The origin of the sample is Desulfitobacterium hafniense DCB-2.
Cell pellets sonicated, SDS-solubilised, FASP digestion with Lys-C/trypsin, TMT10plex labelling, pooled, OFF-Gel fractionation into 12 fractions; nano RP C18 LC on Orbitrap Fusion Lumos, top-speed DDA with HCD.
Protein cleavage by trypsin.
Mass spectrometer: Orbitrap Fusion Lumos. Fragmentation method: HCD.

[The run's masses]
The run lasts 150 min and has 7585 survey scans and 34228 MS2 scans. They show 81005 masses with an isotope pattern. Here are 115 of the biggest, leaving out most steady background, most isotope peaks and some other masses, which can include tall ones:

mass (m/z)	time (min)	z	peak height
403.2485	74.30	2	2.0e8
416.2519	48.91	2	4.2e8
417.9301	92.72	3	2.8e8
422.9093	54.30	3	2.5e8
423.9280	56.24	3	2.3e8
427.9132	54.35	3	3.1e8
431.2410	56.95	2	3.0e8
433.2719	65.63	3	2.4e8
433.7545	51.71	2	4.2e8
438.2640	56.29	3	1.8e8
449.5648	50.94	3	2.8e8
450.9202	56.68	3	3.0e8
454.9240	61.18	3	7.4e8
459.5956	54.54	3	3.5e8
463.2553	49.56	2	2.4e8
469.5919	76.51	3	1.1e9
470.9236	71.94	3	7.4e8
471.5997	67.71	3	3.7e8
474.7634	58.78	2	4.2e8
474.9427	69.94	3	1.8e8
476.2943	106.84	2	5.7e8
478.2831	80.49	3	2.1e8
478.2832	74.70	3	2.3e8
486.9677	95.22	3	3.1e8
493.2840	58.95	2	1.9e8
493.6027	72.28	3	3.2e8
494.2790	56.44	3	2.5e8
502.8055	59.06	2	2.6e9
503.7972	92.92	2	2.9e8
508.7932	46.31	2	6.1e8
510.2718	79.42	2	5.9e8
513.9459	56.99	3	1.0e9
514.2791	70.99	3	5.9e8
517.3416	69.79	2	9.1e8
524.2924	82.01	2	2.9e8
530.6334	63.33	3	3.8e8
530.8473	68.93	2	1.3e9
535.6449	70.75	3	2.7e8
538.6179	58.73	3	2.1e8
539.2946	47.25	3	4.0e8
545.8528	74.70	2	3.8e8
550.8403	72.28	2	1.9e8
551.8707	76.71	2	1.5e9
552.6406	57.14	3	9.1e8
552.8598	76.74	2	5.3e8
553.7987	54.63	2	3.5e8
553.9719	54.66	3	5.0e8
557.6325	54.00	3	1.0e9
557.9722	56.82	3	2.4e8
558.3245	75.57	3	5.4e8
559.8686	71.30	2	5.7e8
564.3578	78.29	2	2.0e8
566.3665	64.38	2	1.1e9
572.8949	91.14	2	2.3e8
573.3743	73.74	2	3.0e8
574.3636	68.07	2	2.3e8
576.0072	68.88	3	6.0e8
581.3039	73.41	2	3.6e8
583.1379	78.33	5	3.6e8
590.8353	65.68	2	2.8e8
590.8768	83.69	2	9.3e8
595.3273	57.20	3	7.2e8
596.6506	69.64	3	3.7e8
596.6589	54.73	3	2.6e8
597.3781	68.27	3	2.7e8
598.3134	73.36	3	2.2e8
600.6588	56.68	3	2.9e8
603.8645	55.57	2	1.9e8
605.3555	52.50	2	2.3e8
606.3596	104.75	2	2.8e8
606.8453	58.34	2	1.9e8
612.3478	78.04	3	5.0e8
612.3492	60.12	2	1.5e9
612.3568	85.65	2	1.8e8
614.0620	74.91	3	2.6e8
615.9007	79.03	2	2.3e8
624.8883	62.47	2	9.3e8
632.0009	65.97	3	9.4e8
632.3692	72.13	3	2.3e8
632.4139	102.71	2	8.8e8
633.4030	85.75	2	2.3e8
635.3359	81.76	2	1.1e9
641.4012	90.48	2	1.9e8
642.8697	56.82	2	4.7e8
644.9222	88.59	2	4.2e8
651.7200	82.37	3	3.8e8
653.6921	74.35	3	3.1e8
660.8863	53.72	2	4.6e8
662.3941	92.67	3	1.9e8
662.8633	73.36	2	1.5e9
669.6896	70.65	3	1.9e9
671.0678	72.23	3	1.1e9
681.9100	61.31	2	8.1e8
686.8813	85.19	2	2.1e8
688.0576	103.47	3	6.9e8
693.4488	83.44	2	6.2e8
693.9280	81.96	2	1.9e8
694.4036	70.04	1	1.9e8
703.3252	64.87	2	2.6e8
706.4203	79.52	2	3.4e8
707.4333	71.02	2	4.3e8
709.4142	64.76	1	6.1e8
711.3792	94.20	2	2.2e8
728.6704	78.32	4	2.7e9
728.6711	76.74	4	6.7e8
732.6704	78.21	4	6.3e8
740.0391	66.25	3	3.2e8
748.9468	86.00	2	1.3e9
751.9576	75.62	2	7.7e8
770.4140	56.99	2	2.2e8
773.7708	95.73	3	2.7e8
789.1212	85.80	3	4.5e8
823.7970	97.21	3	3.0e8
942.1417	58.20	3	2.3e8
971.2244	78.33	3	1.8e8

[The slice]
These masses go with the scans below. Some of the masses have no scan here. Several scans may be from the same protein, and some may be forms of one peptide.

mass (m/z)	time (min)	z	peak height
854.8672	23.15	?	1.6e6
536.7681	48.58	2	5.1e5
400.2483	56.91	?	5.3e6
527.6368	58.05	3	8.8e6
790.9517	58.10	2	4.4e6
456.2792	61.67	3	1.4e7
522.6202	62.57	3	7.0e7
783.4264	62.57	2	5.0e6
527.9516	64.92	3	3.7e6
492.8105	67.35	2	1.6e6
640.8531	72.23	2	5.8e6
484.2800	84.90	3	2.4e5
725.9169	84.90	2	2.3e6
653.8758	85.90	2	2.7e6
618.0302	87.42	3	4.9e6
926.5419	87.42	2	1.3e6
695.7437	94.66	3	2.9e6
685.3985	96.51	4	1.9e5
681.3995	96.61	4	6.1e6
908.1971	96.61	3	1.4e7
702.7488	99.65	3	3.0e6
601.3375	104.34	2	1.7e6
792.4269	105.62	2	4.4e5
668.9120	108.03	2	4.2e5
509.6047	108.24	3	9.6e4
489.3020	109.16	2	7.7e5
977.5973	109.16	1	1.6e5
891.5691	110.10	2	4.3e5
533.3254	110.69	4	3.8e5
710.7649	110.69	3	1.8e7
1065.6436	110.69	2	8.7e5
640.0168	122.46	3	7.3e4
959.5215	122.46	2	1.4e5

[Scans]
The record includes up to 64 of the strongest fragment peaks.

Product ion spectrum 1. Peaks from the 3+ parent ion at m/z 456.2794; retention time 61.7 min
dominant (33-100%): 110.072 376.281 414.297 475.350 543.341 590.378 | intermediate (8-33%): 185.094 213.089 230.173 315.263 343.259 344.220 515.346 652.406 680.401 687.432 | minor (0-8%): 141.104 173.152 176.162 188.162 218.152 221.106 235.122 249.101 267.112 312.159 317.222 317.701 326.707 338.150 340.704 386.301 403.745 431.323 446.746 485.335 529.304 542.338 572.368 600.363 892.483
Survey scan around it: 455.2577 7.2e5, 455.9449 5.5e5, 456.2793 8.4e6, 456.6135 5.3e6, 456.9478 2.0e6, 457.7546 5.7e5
First choice: (tmt)-LAEHPDVK(tmt) (very high)
What each peak is:
110.072,imm. H
185.094,internal-PD-CO
213.089,internal-PD
230.173,tag ion
235.122,internal-HP
249.101,internal-EH-H2O
267.112,internal-EH
312.159,internal-PDV
315.263,a(1)
338.150,internal-AEH
340.704,b(4)(2+)
343.259,b(1)
344.220,y(4)(2+)
376.281,y(1)
386.301,a(2)
403.745,y(5)-H2O(2+)
414.297,b(2)
446.746,b(6)(2+)
475.350,y(2)
515.346,a(3)
543.341,b(3)
572.368,y(3)-H2O
590.378,y(3)
652.406,a(4)
680.401,b(4)
687.432,y(4)
892.483,b(6)

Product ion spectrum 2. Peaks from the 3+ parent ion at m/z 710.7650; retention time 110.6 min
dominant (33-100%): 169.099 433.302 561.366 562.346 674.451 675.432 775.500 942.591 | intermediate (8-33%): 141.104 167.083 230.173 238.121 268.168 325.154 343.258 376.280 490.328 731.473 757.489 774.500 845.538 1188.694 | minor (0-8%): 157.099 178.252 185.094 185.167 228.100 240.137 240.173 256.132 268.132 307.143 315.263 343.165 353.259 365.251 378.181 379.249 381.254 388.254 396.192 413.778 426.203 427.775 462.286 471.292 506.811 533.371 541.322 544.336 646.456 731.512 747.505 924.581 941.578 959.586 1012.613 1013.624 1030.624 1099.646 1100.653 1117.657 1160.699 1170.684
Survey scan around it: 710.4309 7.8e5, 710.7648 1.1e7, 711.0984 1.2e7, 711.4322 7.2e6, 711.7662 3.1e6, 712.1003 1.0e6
First choice: (tmt)-IFALTPSASAPAVIEGK(tmt) (very high)
What each peak is:
141.104,internal-AP-CO
157.099,internal-PS-CO
167.083,internal-PS-H2O
169.099,internal-AP
185.094,internal-PS
230.173,tag ion
238.121,internal-PSA-H2O
240.137,internal-APA
256.132,internal-PSA
268.168,internal-PAV
315.263,a(1)
343.165,internal-PSAS
343.258,b(1)
376.280,y(1)
381.254,internal-PAVI
433.302,y(2)
490.328,b(2)
533.371,a(3)
544.336,y(3)-H2O
561.366,b(3)
562.346,y(3)
646.456,a(4)
674.451,b(4)
675.432,y(4)
747.505,a(5)
757.489,b(5)-H2O
774.500,y(5)
775.500,b(5)
845.538,y(6)
924.581,y(7)-H2O
941.578,b(7)-H2O
942.591,y(7)
959.586,b(7)
1012.613,b(8)-H2O
1013.624,y(8)
1030.624,b(8)
1099.646,b(9)-H2O
1100.653,y(9)
1117.657,b(9)
1160.699,a(10)
1170.684,b(10)-H2O
1188.694,b(10)

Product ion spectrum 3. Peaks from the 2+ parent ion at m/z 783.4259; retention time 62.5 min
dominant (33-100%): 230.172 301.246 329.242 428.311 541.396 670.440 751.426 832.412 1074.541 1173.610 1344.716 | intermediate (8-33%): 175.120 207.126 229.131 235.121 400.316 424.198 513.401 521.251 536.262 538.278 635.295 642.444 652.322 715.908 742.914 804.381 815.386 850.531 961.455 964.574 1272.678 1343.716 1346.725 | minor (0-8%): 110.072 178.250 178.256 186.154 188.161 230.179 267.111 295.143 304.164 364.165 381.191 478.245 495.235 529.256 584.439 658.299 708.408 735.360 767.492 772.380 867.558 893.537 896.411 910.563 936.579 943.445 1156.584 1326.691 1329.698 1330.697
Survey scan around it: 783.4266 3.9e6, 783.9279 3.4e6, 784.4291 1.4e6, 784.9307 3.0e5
First choice: (tmt)-VVLEPM(ox)NPHER (very high)
What each peak is:
110.072,imm. H
175.120,y(1)
230.172,tag ion
301.246,a(1)
304.164,y(2)
329.242,b(1)
364.165,internal-PHE
400.316,a(2)
424.198,y(3)-NH3
428.311,b(2)
513.401,a(3)
521.251,y(4)-NH3
538.278,y(4)
541.396,b(3)
635.295,y(5)-NH3
642.444,a(4)
652.322,y(5)
670.440,b(4)
735.360,y(6)-CH4SO
751.426,prec-CH4SO(2+)
767.492,b(5)
832.412,y(7)-CH4SO
850.531,b(6)-CH4SO
896.411,y(7)
961.455,y(8)-CH4SO
964.574,b(7)-CH4SO
1074.541,y(9)-CH4SO
1173.610,y(10)-CH4SO

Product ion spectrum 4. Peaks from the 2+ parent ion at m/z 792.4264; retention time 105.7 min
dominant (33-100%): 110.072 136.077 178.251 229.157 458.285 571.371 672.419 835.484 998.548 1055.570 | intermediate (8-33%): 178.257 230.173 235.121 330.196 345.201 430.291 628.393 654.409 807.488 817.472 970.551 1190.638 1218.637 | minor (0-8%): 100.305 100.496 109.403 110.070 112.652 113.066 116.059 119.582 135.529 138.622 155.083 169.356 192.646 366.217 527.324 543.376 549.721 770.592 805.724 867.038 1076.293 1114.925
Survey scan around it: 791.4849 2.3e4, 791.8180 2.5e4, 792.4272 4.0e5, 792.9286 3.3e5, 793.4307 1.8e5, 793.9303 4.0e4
First choice: (tmt)-DLLTYYGYHPL (very high)
What each peak is:
110.072,imm. H
136.077,imm. Y
229.157,y(2)
230.173,tag ion
235.121,internal-HP
345.201,b(1)
366.217,y(3)
430.291,a(2)
458.285,b(2)
543.376,a(3)
571.371,b(3)
654.409,b(4)-H2O
672.419,b(4)
807.488,a(5)
817.472,b(5)-H2O
835.484,b(5)
970.551,a(6)
998.548,b(6)
1055.570,b(7)
1190.638,a(8)
1218.637,b(8)

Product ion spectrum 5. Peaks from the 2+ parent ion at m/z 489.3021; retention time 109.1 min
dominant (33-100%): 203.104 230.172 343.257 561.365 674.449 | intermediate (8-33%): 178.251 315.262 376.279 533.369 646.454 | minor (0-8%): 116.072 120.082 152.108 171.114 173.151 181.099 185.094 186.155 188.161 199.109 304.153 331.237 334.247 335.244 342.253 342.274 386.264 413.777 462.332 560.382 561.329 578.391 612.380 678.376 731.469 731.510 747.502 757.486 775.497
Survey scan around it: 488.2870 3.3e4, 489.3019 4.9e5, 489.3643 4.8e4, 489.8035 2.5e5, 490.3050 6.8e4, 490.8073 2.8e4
Relative to scan 2, the neutral mass is about 1152.68 Da lighter. The peaks in common include scan 2's b(1), b(3), b(4) and b(5).
First choice: (tmt)-IFALTPS (high)
What each peak is:
120.082,imm. F
171.114,internal-TP-CO
181.099,internal-TP-H2O
185.094,y(2)-H2O
199.109,internal-TP
203.104,y(2)
230.172,tag ion
304.153,y(3)
315.262,a(1)
343.257,b(1)
462.332,a(2)
533.369,a(3)
561.365,b(3)
646.454,a(4)
674.449,b(4)
747.502,a(5)
757.486,b(5)-H2O
775.497,b(5)

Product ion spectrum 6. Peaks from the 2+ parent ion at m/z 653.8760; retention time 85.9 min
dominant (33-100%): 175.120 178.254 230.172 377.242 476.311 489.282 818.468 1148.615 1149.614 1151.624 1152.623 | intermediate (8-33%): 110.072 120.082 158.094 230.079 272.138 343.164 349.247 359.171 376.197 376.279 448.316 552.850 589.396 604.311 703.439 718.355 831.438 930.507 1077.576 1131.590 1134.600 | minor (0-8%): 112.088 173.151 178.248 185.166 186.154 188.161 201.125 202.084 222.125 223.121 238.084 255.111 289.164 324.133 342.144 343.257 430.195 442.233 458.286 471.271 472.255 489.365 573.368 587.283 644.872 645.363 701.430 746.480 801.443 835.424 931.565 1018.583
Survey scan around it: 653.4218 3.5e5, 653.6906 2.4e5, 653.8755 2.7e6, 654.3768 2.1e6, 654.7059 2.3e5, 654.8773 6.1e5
First choice: (tmt)-FVINDISNR (very high)
What each peak is:
112.088,imm. R-NH3
120.082,imm. F
158.094,y(1)-NH3
175.120,y(1)
201.125,internal-IS
202.084,internal-SN
230.079,internal-ND
230.172,tag ion
272.138,y(2)-NH3
289.164,y(2)
343.164,internal-IND
349.247,a(1)
359.171,y(3)-NH3
376.197,y(3)
377.242,b(1)
430.195,internal-NDIS
442.233,internal-VIND
448.316,a(2)
471.271,y(4)-H2O
472.255,y(4)-NH3
476.311,b(2)
489.282,y(4)
587.283,y(5)-NH3
589.396,b(3)
604.311,y(5)
644.872,prec-H2O(2+)
645.363,prec-NH3(2+)
703.439,b(4)
718.355,y(6)
801.443,b(5)-NH3
818.468,b(5)
831.438,y(7)
930.507,y(8)
1018.583,b(7)

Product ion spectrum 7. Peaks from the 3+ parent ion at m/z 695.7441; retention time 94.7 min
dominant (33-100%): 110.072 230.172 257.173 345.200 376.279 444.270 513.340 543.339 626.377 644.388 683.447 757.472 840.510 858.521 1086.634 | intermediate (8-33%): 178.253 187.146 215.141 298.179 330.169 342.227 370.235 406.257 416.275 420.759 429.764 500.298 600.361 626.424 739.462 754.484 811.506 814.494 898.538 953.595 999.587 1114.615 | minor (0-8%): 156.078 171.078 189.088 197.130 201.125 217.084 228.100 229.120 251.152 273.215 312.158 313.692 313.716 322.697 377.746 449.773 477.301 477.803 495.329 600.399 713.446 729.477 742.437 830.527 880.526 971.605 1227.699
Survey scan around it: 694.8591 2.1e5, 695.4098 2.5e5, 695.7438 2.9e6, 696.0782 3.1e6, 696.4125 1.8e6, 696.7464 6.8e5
First choice: (tmt)-DVVTLTLDTSGAGLHK(tmt) (low) / (tmt)-DVVTLTIDTSGAGLHK(tmt) (low)
Leucine and isoleucine cannot be told apart here.
What each peak is, taking the likeliest candidate:
110.072,imm. H
171.078,internal-TS-H2O
187.146,internal-TL-CO
189.088,internal-TS
197.130,internal-TL-H2O
201.125,internal-VT
215.141,internal-TL
217.084,internal-DT
229.120,internal-LD
230.172,tag ion
251.152,internal-LH
257.173,y(2)(2+)
312.158,internal-TLD-H2O
313.716,y(3)(2+)
330.169,internal-TLD
342.227,y(4)(2+)
345.200,b(1)
376.279,y(1)
377.746,y(5)(2+)
406.257,y(6)(2+)
416.275,a(2)
444.270,b(2)
449.773,y(7)(2+)
495.329,y(2)-H2O
500.298,y(8)(2+)
513.340,y(2)
543.339,b(3)
626.377,b(4)-H2O
626.424,y(3)
644.388,b(4)
683.447,y(4)
729.477,a(5)
739.462,b(5)-H2O
754.484,y(5)
757.472,b(5)
811.506,y(6)
830.527,a(6)
840.510,b(6)-H2O
858.521,b(6)
880.526,y(7)-H2O
898.538,y(7)
953.595,b(7)-H2O
971.605,b(7)
999.587,y(8)
1086.634,b(8)
1114.615,y(9)
1227.699,y(10)

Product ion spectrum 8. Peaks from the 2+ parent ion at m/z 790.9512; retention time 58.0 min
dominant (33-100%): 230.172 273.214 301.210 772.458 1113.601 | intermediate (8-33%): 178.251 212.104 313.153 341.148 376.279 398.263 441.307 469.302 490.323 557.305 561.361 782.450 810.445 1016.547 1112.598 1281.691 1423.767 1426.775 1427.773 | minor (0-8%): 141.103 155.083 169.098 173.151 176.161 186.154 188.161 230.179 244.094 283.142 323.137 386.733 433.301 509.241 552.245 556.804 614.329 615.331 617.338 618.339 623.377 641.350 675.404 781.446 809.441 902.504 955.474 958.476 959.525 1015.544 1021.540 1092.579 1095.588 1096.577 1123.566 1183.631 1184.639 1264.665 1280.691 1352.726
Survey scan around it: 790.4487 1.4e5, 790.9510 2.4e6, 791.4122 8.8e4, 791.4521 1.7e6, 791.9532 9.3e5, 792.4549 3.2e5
First choice: (tmt)-APAPGGEPNAGGK(tmt) (very high)
What each peak is:
141.103,internal-PA-CO
155.083,internal-PG
169.098,internal-PA
212.104,internal-PN
230.172,tag ion
244.094,internal-GGE
273.214,a(1)
283.142,internal-PNA
301.210,b(1)
323.137,internal-EPN-H2O
341.148,internal-EPN
376.279,y(1)
386.733,y(6)(2+)
398.263,b(2)
433.301,y(2)
441.307,a(3)
469.302,b(3)
490.323,y(3)
509.241,internal-PAPGGE
552.245,internal-PGGEPN
556.804,y(10)(2+)
561.361,y(4)
623.377,b(5)
675.404,y(5)
772.458,y(6)
781.446,a(7)
809.441,b(7)
1015.544,y(9)
1112.598,y(10)
1183.631,y(11)
1280.691,y(12)

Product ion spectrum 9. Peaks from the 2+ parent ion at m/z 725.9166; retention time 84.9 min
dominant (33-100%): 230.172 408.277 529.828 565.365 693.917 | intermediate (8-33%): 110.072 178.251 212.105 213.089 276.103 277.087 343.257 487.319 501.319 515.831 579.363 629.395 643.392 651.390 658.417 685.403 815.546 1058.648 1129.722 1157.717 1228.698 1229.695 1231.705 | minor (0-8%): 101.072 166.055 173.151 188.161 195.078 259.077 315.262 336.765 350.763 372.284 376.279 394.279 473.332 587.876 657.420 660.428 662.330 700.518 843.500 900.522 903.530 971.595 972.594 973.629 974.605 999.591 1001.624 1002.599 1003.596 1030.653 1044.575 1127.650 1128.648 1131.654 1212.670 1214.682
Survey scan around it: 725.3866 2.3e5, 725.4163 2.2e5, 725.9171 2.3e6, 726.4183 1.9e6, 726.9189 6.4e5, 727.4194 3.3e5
First choice: (tmt)-LK(tmt)DWGVQM(ox) (very high)
What each peak is:
101.072,imm. Q
166.055,y(1)
230.172,tag ion
276.103,y(2)-H2O
277.087,y(2)-NH3
315.262,a(1)
343.257,b(1)
501.319,b(4)(2+)
529.828,b(5)(2+)
579.363,b(6)(2+)
643.392,b(7)(2+)
693.917,prec-CH4SO(2+)
700.518,b(2)
815.546,b(3)
973.629,a(4)
1001.624,b(4)
1030.653,a(5)
1044.575,y(7)-CH4SO
1058.648,b(5)
1129.722,a(6)
1157.717,b(6)

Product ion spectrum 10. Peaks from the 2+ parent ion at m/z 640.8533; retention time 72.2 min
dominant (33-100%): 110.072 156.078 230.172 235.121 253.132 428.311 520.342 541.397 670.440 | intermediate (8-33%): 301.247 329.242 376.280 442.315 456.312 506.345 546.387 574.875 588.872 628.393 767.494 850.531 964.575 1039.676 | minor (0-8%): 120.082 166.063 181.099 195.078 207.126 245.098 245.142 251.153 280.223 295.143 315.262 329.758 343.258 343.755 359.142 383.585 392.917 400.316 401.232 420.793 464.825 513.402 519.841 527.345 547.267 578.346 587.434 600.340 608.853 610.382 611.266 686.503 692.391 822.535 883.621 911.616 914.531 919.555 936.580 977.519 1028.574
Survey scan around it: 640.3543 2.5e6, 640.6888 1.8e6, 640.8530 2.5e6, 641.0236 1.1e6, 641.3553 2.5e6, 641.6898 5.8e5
Compared with scan 3, this peptide measures about 285.15 Da lighter. Recurring here: that scan's b(1), b(2), b(3), b(4) and b(5). Moved by the same mass: that scan's y(4) to 253.132 (y(2) here), y(7) to 611.266 (y(5) here).
First choice: (tmt)-VVLEPM(ox)NPH (very high)
What each peak is:
110.072,imm. H
156.078,y(1)
230.172,tag ion
235.121,y(2)-H2O
245.098,internal-PM(ox)
253.132,y(2)
301.247,a(1)
329.242,b(1)
359.142,internal-PM(ox)N
400.316,a(2)
428.311,b(2)
513.402,a(3)
541.397,b(3)
547.267,y(5)-CH4SO
608.853,prec-CH4SO(2+)
611.266,y(5)
670.440,b(4)
767.494,b(5)
850.531,b(6)-CH4SO
914.531,b(6)
964.575,b(7)-CH4SO
1028.574,b(7)

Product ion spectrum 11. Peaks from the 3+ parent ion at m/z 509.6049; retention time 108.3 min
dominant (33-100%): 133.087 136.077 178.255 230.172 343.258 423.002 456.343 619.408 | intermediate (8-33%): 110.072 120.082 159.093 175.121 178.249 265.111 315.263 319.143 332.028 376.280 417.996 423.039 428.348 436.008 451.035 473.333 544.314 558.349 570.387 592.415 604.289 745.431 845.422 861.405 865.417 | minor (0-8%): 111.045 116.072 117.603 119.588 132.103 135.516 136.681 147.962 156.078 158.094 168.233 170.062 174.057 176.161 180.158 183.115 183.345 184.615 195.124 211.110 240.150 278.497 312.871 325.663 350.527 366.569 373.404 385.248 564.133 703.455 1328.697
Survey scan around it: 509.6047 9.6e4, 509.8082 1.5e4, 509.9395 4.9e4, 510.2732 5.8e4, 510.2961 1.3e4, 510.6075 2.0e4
First choice: unassigned

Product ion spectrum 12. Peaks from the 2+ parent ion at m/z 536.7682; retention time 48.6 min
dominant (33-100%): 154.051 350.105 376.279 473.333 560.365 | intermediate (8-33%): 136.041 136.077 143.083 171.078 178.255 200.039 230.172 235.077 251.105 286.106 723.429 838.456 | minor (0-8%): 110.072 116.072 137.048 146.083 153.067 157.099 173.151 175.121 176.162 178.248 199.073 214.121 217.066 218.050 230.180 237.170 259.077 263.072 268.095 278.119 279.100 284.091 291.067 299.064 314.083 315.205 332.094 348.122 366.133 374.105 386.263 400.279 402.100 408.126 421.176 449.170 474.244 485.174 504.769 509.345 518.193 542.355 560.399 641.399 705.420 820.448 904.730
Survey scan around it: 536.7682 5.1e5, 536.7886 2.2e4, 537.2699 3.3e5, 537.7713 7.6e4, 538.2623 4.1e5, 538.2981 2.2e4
First choice: SM(ox)DYSPK(tmt) (very high)
What each peak is:
136.077,imm. Y
171.078,b(2)-CH4SO
217.066,b(2)-H2O
230.172,tag ion
235.077,b(2)
251.105,internal-YS
263.072,internal-M(ox)D
279.100,internal-DY
286.106,b(3)-CH4SO
332.094,b(3)-H2O
348.122,internal-DYS-H2O
350.105,b(3)
366.133,internal-DYS
376.279,y(1)
449.170,b(4)-CH4SO
473.333,y(2)
504.769,prec-CH4SO(2+)
542.355,y(3)-H2O
560.365,y(3)
705.420,y(4)-H2O
723.429,y(4)
820.448,y(5)-H2O
838.456,y(5)

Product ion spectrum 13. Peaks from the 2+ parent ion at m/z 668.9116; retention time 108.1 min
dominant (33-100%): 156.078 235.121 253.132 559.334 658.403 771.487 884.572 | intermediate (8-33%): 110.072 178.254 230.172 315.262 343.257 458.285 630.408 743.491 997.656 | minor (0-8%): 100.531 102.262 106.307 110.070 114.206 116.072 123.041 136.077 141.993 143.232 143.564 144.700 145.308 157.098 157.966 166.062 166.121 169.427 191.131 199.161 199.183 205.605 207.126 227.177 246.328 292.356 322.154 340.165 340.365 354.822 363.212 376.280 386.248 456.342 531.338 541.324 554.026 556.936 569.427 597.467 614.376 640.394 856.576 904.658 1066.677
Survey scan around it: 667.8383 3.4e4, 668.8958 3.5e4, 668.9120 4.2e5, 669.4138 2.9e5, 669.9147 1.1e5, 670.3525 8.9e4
First choice: (tmt)-IDTVLLISPH (very high)
What each peak is:
110.072,imm. H
156.078,y(1)
199.183,internal-LL-CO
227.177,internal-LL
230.172,tag ion
235.121,y(2)-H2O
253.132,y(2)
315.262,a(1)
322.154,y(3)-H2O
340.165,y(3)
343.257,b(1)
458.285,b(2)
531.338,a(3)
541.324,b(3)-H2O
559.334,b(3)
630.408,a(4)
640.394,b(4)-H2O
658.403,b(4)
743.491,a(5)
771.487,b(5)
856.576,a(6)
884.572,b(6)
997.656,b(7)
1066.677,b(8)-H2O

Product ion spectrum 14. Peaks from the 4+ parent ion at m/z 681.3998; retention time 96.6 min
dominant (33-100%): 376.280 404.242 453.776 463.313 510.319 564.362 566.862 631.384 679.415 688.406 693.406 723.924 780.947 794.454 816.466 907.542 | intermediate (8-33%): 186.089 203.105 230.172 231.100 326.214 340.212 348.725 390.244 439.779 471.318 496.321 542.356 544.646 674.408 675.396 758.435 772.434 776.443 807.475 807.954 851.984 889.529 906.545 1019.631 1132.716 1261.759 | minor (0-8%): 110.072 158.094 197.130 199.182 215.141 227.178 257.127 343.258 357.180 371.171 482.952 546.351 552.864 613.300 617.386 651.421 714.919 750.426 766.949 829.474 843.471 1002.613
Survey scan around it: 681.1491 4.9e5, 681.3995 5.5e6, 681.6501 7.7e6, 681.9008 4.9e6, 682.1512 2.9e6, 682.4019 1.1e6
First choice: (tmt)-LQAHQVLLENANAALLTETSK(tmt) (very high)
What each peak is:
110.072,imm. H
158.094,internal-NA-CO
186.089,internal-NA
197.130,internal-LT-H2O
199.182,internal-LL-CO
203.105,internal-TE-CO
215.141,internal-LT
227.178,internal-LL
230.172,tag ion
231.100,internal-TE
257.127,internal-ANA
340.212,b(4)(2+)
343.258,b(1)
357.180,internal-LEN
371.171,internal-NANA
376.280,y(1)
404.242,b(5)(2+)
453.776,b(6)(2+)
463.313,y(2)
471.318,b(2)
510.319,b(7)(2+)
542.356,b(3)
546.351,y(3)-H2O
564.362,y(3)
566.862,b(8)(2+)
631.384,b(9)(2+)
651.421,a(4)
675.396,y(4)-H2O
679.415,b(4)
688.406,b(10)(2+)
693.406,y(4)
714.919,b(11)-H2O(2+)
723.924,b(11)(2+)
772.434,b(12)-NH3(2+)
776.443,y(5)-H2O
780.947,b(12)(2+)
794.454,y(5)
807.475,b(5)
807.954,b(13)-NH3(2+)
816.466,b(13)(2+)
843.471,b(14)-NH3(2+)
851.984,b(14)(2+)
889.529,y(6)-H2O
906.545,b(6)
907.542,y(6)
1002.613,b(7)-NH3
1019.631,b(7)
1132.716,b(8)
1261.759,b(9)

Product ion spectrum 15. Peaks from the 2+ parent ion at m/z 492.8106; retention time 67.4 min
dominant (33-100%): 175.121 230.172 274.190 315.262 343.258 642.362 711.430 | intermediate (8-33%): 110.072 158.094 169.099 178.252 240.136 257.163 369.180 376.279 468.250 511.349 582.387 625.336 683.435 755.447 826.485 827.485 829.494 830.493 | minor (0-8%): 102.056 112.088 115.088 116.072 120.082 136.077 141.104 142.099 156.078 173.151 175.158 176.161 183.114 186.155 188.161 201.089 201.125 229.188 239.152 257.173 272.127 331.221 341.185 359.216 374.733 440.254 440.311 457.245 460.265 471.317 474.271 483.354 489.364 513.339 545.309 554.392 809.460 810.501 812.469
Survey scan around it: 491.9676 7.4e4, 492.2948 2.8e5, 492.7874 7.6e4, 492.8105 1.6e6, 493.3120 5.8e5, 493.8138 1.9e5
First choice: (tmt)-LPAAEVR (very high)
What each peak is:
102.056,imm. E
112.088,imm. R-NH3
141.104,internal-PA-CO
158.094,y(1)-NH3
169.099,internal-PA
175.121,y(1)
201.089,internal-AE
230.172,tag ion
240.136,internal-PAA
257.163,y(2)-NH3
272.127,internal-AAE
274.190,y(2)
315.262,a(1)
343.258,b(1)
369.180,internal-PAAE
440.311,b(2)
457.245,y(4)-NH3
468.250,internal-PAAEV
474.271,y(4)
483.354,a(3)
511.349,b(3)
545.309,y(5)
554.392,a(4)
582.387,b(4)
625.336,y(6)-NH3
642.362,y(6)
683.435,a(5)
711.430,b(5)
810.501,b(6)

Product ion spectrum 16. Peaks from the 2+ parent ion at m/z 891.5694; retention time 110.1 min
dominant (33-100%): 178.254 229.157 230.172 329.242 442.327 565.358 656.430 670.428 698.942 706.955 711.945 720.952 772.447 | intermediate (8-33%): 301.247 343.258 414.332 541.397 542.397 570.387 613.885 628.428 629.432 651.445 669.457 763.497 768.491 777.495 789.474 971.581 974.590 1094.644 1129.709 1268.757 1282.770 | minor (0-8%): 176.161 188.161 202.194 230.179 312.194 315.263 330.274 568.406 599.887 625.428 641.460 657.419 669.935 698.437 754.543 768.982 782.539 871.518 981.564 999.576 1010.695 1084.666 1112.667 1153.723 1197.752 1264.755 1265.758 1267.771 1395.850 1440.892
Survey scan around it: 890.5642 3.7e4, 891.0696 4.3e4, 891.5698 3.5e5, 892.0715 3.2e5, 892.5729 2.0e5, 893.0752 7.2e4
First choice: (tmt)-VLQSDK(tmt)PLTIPL (very high)
What each peak is:
229.157,y(2)
230.172,tag ion
301.247,a(1)
312.194,internal-PLT
329.242,b(1)
414.332,a(2)
442.327,b(2)
565.358,b(6)(2+)
568.406,internal-K(tmt)PL
570.387,b(3)
613.885,b(7)(2+)
657.419,b(4)
669.457,internal-K(tmt)PLT
670.428,b(8)(2+)
711.945,b(9)-H2O(2+)
720.952,b(9)(2+)
768.491,b(10)-H2O(2+)
768.982,b(10)-NH3(2+)
772.447,b(5)
777.495,b(10)(2+)
1010.695,y(7)
1129.709,b(6)
1440.892,b(9)

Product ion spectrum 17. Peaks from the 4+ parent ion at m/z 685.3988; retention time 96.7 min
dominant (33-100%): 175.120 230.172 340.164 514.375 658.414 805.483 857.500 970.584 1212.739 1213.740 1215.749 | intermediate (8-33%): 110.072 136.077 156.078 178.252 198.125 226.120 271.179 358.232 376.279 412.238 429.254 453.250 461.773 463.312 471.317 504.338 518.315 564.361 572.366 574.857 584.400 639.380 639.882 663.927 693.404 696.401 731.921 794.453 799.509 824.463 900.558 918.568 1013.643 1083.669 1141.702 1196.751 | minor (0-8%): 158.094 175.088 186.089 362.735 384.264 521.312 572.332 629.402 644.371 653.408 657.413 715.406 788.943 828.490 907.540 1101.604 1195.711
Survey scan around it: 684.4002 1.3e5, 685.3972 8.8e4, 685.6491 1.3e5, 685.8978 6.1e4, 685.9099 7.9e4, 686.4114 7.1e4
Relative to scan 14, this peptide measures about 16.00 Da heavier. Shared peaks include that scan's b(2), y(1), y(2), y(3), y(4), y(5) and y(6). Shifted by that mass, divided by the ion's charge: that scan's b(5)(2+) to 412.238, b(6)(2+) to 461.773, b(7)(2+) to 518.315, b(8)(2+) to 574.857, b(9)(2+) to 639.380.
First choice: (tmt)-LQAH(ox)QVLLENANAALLTETSK(tmt) (moderate)
What each peak is:
110.072,imm. H
230.172,tag ion
376.279,y(1)
412.238,b(5)(2+)
461.773,b(6)(2+)
463.312,y(2)
471.317,b(2)
518.315,b(7)(2+)
564.361,y(3)
574.857,b(8)(2+)
639.380,b(9)(2+)
639.882,b(9)(2+) M+1
693.404,y(4)
696.401,b(10)(2+)
731.921,b(11)(2+)
788.943,b(12)(2+)
794.453,y(5)
824.463,b(13)(2+)
907.540,y(6)

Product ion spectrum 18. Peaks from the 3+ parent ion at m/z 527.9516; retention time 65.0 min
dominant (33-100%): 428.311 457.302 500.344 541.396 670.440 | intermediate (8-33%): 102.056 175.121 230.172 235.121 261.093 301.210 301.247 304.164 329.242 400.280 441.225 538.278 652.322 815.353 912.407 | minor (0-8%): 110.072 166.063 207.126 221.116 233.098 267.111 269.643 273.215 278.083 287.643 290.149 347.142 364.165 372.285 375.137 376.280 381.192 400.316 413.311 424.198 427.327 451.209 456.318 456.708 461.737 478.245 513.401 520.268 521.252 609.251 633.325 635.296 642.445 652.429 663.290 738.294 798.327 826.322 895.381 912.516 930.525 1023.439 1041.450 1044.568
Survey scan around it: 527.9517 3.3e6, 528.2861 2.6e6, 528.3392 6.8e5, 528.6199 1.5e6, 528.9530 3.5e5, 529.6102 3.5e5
Against scan 3, the neutral mass is about 16.00 Da heavier. The peaks in common include that scan's b(1), b(2), b(3), b(4), y(1), y(2), y(4) and y(5). Shifted by that mass: scan 3's y(7) to 912.407.
First choice: (tmt)-VVLEPM(diox)NPHER (high)
What each peak is:
102.056,imm. E
110.072,imm. H
175.121,y(1)
207.126,internal-PH-CO
221.116,y(3)(2+)
230.172,tag ion
233.098,internal-PM(diox)-CO
235.121,internal-PH
261.093,internal-PM(diox)
267.111,internal-HE
269.643,y(4)(2+)
278.083,internal-M(diox)N
301.247,a(1)
304.164,y(2)
329.242,b(1)
364.165,internal-PHE
375.137,internal-PM(diox)N
400.316,a(2)
424.198,y(3)-NH3
428.311,b(2)
441.225,y(3)
456.708,y(7)(2+)
513.401,a(3)
520.268,y(4)-H2O
521.252,y(4)-NH3
538.278,y(4)
541.396,b(3)
609.251,internal-PM(diox)NPH
635.296,y(5)-NH3
642.445,a(4)
652.322,y(5)
652.429,b(4)-H2O
670.440,b(4)
738.294,internal-PM(diox)NPHE
798.327,y(6)-NH3
815.353,y(6)
895.381,y(7)-NH3
912.407,y(7)
912.516,b(6)-H2O
930.525,b(6)
1023.439,y(8)-H2O
1041.450,y(8)
1044.568,b(7)

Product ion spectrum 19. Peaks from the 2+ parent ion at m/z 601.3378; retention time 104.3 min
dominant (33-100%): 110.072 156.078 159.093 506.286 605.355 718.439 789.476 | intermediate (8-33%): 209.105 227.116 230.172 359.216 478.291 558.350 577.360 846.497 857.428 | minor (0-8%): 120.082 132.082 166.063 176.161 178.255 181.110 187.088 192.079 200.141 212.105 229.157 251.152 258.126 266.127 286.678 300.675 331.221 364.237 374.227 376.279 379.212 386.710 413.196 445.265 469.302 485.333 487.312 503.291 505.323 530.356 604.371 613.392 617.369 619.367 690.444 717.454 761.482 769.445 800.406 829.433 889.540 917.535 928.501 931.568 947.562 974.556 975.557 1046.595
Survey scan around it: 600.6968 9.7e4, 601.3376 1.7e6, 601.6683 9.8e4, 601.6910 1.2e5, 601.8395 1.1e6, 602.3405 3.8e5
First choice: (tmt)-EFVLAWAH (very high)
What each peak is:
110.072,imm. H
120.082,imm. F
156.078,y(1)
159.093,imm. W
209.105,y(2)-H2O
227.116,y(2)
230.172,tag ion
258.126,internal-AW
331.221,a(1)
359.216,b(1)
413.196,y(3)
478.291,a(2)
506.286,b(2)
577.360,a(3)
605.355,b(3)
690.444,a(4)
718.439,b(4)
761.482,a(5)
789.476,b(5)
947.562,a(6)
975.557,b(6)
1046.595,b(7)

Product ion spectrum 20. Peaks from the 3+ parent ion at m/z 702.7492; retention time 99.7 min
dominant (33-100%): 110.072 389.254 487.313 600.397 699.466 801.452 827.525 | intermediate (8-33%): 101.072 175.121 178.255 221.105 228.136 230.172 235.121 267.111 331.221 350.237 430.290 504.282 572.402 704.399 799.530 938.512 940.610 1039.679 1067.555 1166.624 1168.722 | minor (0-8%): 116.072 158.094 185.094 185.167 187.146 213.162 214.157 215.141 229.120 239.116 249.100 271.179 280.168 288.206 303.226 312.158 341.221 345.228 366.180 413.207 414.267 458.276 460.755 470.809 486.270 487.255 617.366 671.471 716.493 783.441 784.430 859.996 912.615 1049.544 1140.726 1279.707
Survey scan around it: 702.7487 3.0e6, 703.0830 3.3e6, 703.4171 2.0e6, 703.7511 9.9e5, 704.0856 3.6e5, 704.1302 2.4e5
First choice: (tmt)-TVGIVQIVEHPSLN(deam)TIR (very high)
What each peak is:
101.072,imm. Q
110.072,imm. H
158.094,y(1)-NH3
175.121,y(1)
185.094,internal-PS
185.167,internal-IV-CO
187.146,internal-TI-CO
213.162,internal-IV
215.141,internal-TI
228.136,internal-VQ
229.120,internal-VE
230.172,tag ion
235.121,internal-HP
239.116,internal-EH-CO
249.100,internal-EH-H2O
267.111,internal-EH
271.179,y(2)-NH3
288.206,y(2)
303.226,a(1)
331.221,b(1)
341.221,internal-IVQ
366.180,internal-VEH
389.254,y(3)
413.207,internal-PSLN(deam)
430.290,b(2)
460.755,y(8)-H2O(2+)
486.270,y(4)-H2O
487.255,y(4)-NH3
487.313,b(3)
504.282,y(4)
572.402,a(4)
600.397,b(4)
617.366,y(5)
671.471,a(5)
699.466,b(5)
704.399,y(6)
783.441,y(7)-H2O
784.430,y(7)-NH3
799.530,a(6)
801.452,y(7)
827.525,b(6)
912.615,a(7)
938.512,y(8)
940.610,b(7)
1039.679,b(8)
1049.544,y(9)-H2O
1067.555,y(9)
1140.726,a(9)
1166.624,y(10)
1168.722,b(9)
1279.707,y(11)

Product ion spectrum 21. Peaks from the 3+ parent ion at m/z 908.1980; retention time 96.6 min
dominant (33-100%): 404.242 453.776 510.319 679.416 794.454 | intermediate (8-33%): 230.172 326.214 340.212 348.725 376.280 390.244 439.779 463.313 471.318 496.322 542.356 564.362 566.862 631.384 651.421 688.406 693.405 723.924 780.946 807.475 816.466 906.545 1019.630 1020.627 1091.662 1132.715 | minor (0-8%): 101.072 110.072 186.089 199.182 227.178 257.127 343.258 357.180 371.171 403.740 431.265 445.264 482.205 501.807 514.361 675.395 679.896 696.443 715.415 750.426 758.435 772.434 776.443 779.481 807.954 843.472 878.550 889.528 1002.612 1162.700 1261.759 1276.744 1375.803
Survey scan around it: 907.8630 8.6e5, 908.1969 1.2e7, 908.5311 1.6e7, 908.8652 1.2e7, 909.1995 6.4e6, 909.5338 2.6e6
The same neutral mass as scan 14, at another charge and at about the same time. The peaks in common include scan 14's b(11)(2+), b(12)(2+), b(13)(2+), y(1), y(2), y(3), y(4) and y(5).
First choice: (tmt)-LQAHQVLLENANAALLTETSK(tmt) (very high)
What each peak is:
101.072,imm. Q
110.072,imm. H
186.089,internal-NA
199.182,internal-LL-CO
227.178,internal-LL
230.172,tag ion
257.127,internal-ANA
340.212,b(4)(2+)
343.258,b(1)
357.180,internal-LEN
371.171,internal-NANA
376.280,y(1)
404.242,b(5)(2+)
445.264,b(6)-NH3(2+)
453.776,b(6)(2+)
463.313,y(2)
471.318,b(2)
501.807,b(7)-NH3(2+)
510.319,b(7)(2+)
514.361,a(3)
542.356,b(3)
564.362,y(3)
566.862,b(8)(2+)
631.384,b(9)(2+)
651.421,a(4)
675.395,y(4)-H2O
679.416,b(4)
679.896,b(10)-NH3(2+)
688.406,b(10)(2+)
693.405,y(4)
715.415,b(11)-NH3(2+)
723.924,b(11)(2+)
772.434,b(12)-NH3(2+)
776.443,y(5)-H2O
779.481,a(5)
780.946,b(12)(2+)
794.454,y(5)
807.475,b(5)
807.954,b(13)-NH3(2+)
816.466,b(13)(2+)
843.472,b(14)-NH3(2+)
878.550,a(6)
889.528,y(6)-H2O
906.545,b(6)
1002.612,b(7)-NH3
1019.630,b(7)
1020.627,y(7)
1091.662,y(8)
1132.715,b(8)
1162.700,y(9)
1261.759,b(9)
1276.744,y(10)
1375.803,b(10)

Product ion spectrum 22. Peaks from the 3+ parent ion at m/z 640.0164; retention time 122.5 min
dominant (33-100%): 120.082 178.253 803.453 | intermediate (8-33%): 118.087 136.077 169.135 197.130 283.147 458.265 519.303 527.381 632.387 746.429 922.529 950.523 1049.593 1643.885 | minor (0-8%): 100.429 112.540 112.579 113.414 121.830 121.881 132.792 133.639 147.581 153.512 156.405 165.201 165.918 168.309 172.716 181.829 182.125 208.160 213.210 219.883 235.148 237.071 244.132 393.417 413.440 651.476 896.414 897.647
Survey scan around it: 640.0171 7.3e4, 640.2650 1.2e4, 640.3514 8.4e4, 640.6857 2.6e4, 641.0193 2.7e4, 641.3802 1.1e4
First choice: (tmt)-TSTLGGGFVYFTPVGSV (very high)
What each peak is:
118.087,y(1)
120.082,imm. F
136.077,imm. Y
169.135,internal-PV-CO
197.130,internal-PV
244.132,y(3)-H2O
458.265,y(5)
519.303,b(3)
632.387,b(4)
746.429,b(6)
803.453,b(7)
922.529,a(8)
950.523,b(8)
1049.593,b(9)

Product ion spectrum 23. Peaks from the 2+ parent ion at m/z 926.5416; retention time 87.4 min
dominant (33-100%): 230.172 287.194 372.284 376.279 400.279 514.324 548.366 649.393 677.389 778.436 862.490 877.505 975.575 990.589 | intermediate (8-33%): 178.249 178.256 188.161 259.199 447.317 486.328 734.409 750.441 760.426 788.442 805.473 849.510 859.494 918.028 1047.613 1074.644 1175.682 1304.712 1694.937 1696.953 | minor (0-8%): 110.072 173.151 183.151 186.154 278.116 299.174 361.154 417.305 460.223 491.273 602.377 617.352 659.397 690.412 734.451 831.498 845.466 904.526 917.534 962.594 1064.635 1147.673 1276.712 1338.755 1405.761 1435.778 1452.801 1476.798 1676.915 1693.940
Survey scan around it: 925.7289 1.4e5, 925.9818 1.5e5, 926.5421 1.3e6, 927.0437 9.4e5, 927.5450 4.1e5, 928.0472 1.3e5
First choice: (tmt)-GINYTVLGQETAK(tmt) (very high)
What each peak is:
230.172,tag ion
259.199,a(1)
278.116,internal-NY
287.194,b(1)
299.174,internal-LGQ
372.284,a(2)
376.279,y(1)
400.279,b(2)
447.317,y(2)
486.328,a(3)
514.324,b(3)
548.366,y(3)
649.393,a(4)
659.397,y(4)-H2O
677.389,b(4)
750.441,a(5)
760.426,b(5)-H2O
778.436,b(5)
788.442,y(5)-NH3
805.473,y(5)
845.466,y(6)-NH3
849.510,a(6)
859.494,b(6)-H2O
862.490,y(6)
877.505,b(6)
917.534,prec-H2O(2+)
918.028,prec-NH3(2+)
962.594,a(7)
975.575,y(7)
990.589,b(7)
1047.613,b(8)
1074.644,y(8)
1147.673,a(9)
1175.682,b(9)
1276.712,a(10)
1304.712,b(10)
1338.755,y(10)
1405.761,b(11)
1435.778,y(11)-NH3
1452.801,y(11)
1476.798,b(12)

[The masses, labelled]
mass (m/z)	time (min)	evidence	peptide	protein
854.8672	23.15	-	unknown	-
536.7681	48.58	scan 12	SM(ox)DYSPK(tmt)	Extracellular ligand-binding receptor (B8G0I4)
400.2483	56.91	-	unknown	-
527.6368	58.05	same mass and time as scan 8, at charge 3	(tmt)-APAPGGEPNAGGK(tmt)	Extracellular ligand-binding receptor (B8G0I4)
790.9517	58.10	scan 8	(tmt)-APAPGGEPNAGGK(tmt)	Extracellular ligand-binding receptor (B8G0I4)
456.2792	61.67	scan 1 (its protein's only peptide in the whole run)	(tmt)-LAEHPDVK(tmt)	2-amino-4-hydroxy-6-hydroxymethyldihydropteridine diphosphokinase (B8FZD8) (rests on one peptide)
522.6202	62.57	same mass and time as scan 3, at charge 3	(tmt)-VVLEPM(ox)NPHER	khpB
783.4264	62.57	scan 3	(tmt)-VVLEPM(ox)NPHER	khpB
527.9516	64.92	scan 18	(tmt)-VVLEPM(diox)NPHER	khpB
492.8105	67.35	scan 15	(tmt)-LPAAEVR	Putative RNA methylase (B8G1K8)
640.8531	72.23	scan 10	(tmt)-VVLEPM(ox)NPH	khpB
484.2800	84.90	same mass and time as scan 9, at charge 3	(tmt)-LK(tmt)DWGVQM(ox)	Extracellular ligand-binding receptor (B8G0I4)
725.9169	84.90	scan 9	(tmt)-LK(tmt)DWGVQM(ox)	Extracellular ligand-binding receptor (B8G0I4)
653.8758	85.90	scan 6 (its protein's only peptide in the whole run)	(tmt)-FVINDISNR	Transcriptional regulator, Crp/Fnr family (B8FP34) (rests on one peptide)
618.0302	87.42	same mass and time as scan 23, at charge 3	(tmt)-GINYTVLGQETAK(tmt)	ABC transporter substrate-binding protein (B8FWQ6)
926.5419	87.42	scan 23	(tmt)-GINYTVLGQETAK(tmt)	ABC transporter substrate-binding protein (B8FWQ6)
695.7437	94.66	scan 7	(tmt)-DVVTLTLDTSGAGLHK(tmt) (I or L uncertain)	Putative RNA methylase (B8G1K8)
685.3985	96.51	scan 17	(tmt)-LQAH(ox)QVLLENANAALLTETSK(tmt) (uncertain)	Ferredoxin (B8FXA0), if the peptide is right
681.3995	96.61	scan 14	(tmt)-LQAHQVLLENANAALLTETSK(tmt)	Ferredoxin (B8FXA0)
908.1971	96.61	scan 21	(tmt)-LQAHQVLLENANAALLTETSK(tmt)	Ferredoxin (B8FXA0)
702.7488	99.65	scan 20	(tmt)-TVGIVQIVEHPSLN(deam)TIR	ABC transporter substrate-binding protein (B8FWQ6)
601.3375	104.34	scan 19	(tmt)-EFVLAWAH	Ferredoxin (B8FXA0)
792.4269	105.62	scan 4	(tmt)-DLLTYYGYHPL	Ferredoxin (B8FXA0)
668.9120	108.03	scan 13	(tmt)-IDTVLLISPH	AMMECR1 domain protein (B8FW94)
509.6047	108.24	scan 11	unknown	-
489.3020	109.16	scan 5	(tmt)-IFALTPS	Extracellular ligand-binding receptor (B8G0I4)
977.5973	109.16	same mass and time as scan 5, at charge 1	(tmt)-IFALTPS	Extracellular ligand-binding receptor (B8G0I4)
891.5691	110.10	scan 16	(tmt)-VLQSDK(tmt)PLTIPL	Ferredoxin (B8FXA0)
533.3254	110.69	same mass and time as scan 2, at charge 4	(tmt)-IFALTPSASAPAVIEGK(tmt)	Extracellular ligand-binding receptor (B8G0I4)
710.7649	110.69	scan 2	(tmt)-IFALTPSASAPAVIEGK(tmt)	Extracellular ligand-binding receptor (B8G0I4)
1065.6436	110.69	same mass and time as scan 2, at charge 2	(tmt)-IFALTPSASAPAVIEGK(tmt)	Extracellular ligand-binding receptor (B8G0I4)
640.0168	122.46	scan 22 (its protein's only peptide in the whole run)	(tmt)-TSTLGGGFVYFTPVGSV	Peptidase C39-like domain-containing protein (B8FT23) (rests on one peptide)
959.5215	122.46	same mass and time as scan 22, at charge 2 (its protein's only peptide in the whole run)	(tmt)-TSTLGGGFVYFTPVGSV	Peptidase C39-like domain-containing protein (B8FT23) (rests on one peptide)

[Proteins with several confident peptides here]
- Scans 2, 5, 8, 9 and 12: 5 peptides of Extracellular ligand-binding receptor (Dhaf_4926, B8G0I4). These scans cover residues 27-39, 106-113, 135-151 and 257-263 of its 396 residues.
- Scans 3, 10 and 18: 2 peptides of RNA-binding protein KhpB (khpB, B8G0L4). These scans cover residues 165-175 of its 212 residues.
- Scans 4, 14, 16, 19 and 21: 4 peptides of Ferredoxin (Dhaf_2795, B8FXA0). These scans cover residues 95-126, 156-167 and 489-496 of its 638 residues. Scan 17 may belong here too.
- Scans 7 and 15: 2 peptides of Putative RNA methylase (Dhaf_3242, B8G1K8). These scans cover residues 147-162 and 286-292 of its 382 residues.
- Scans 20 and 23: 2 peptides of ABC transporter substrate-binding protein (Dhaf_4553, B8FWQ6). These scans cover residues 35-51 and 265-277 of its 329 residues.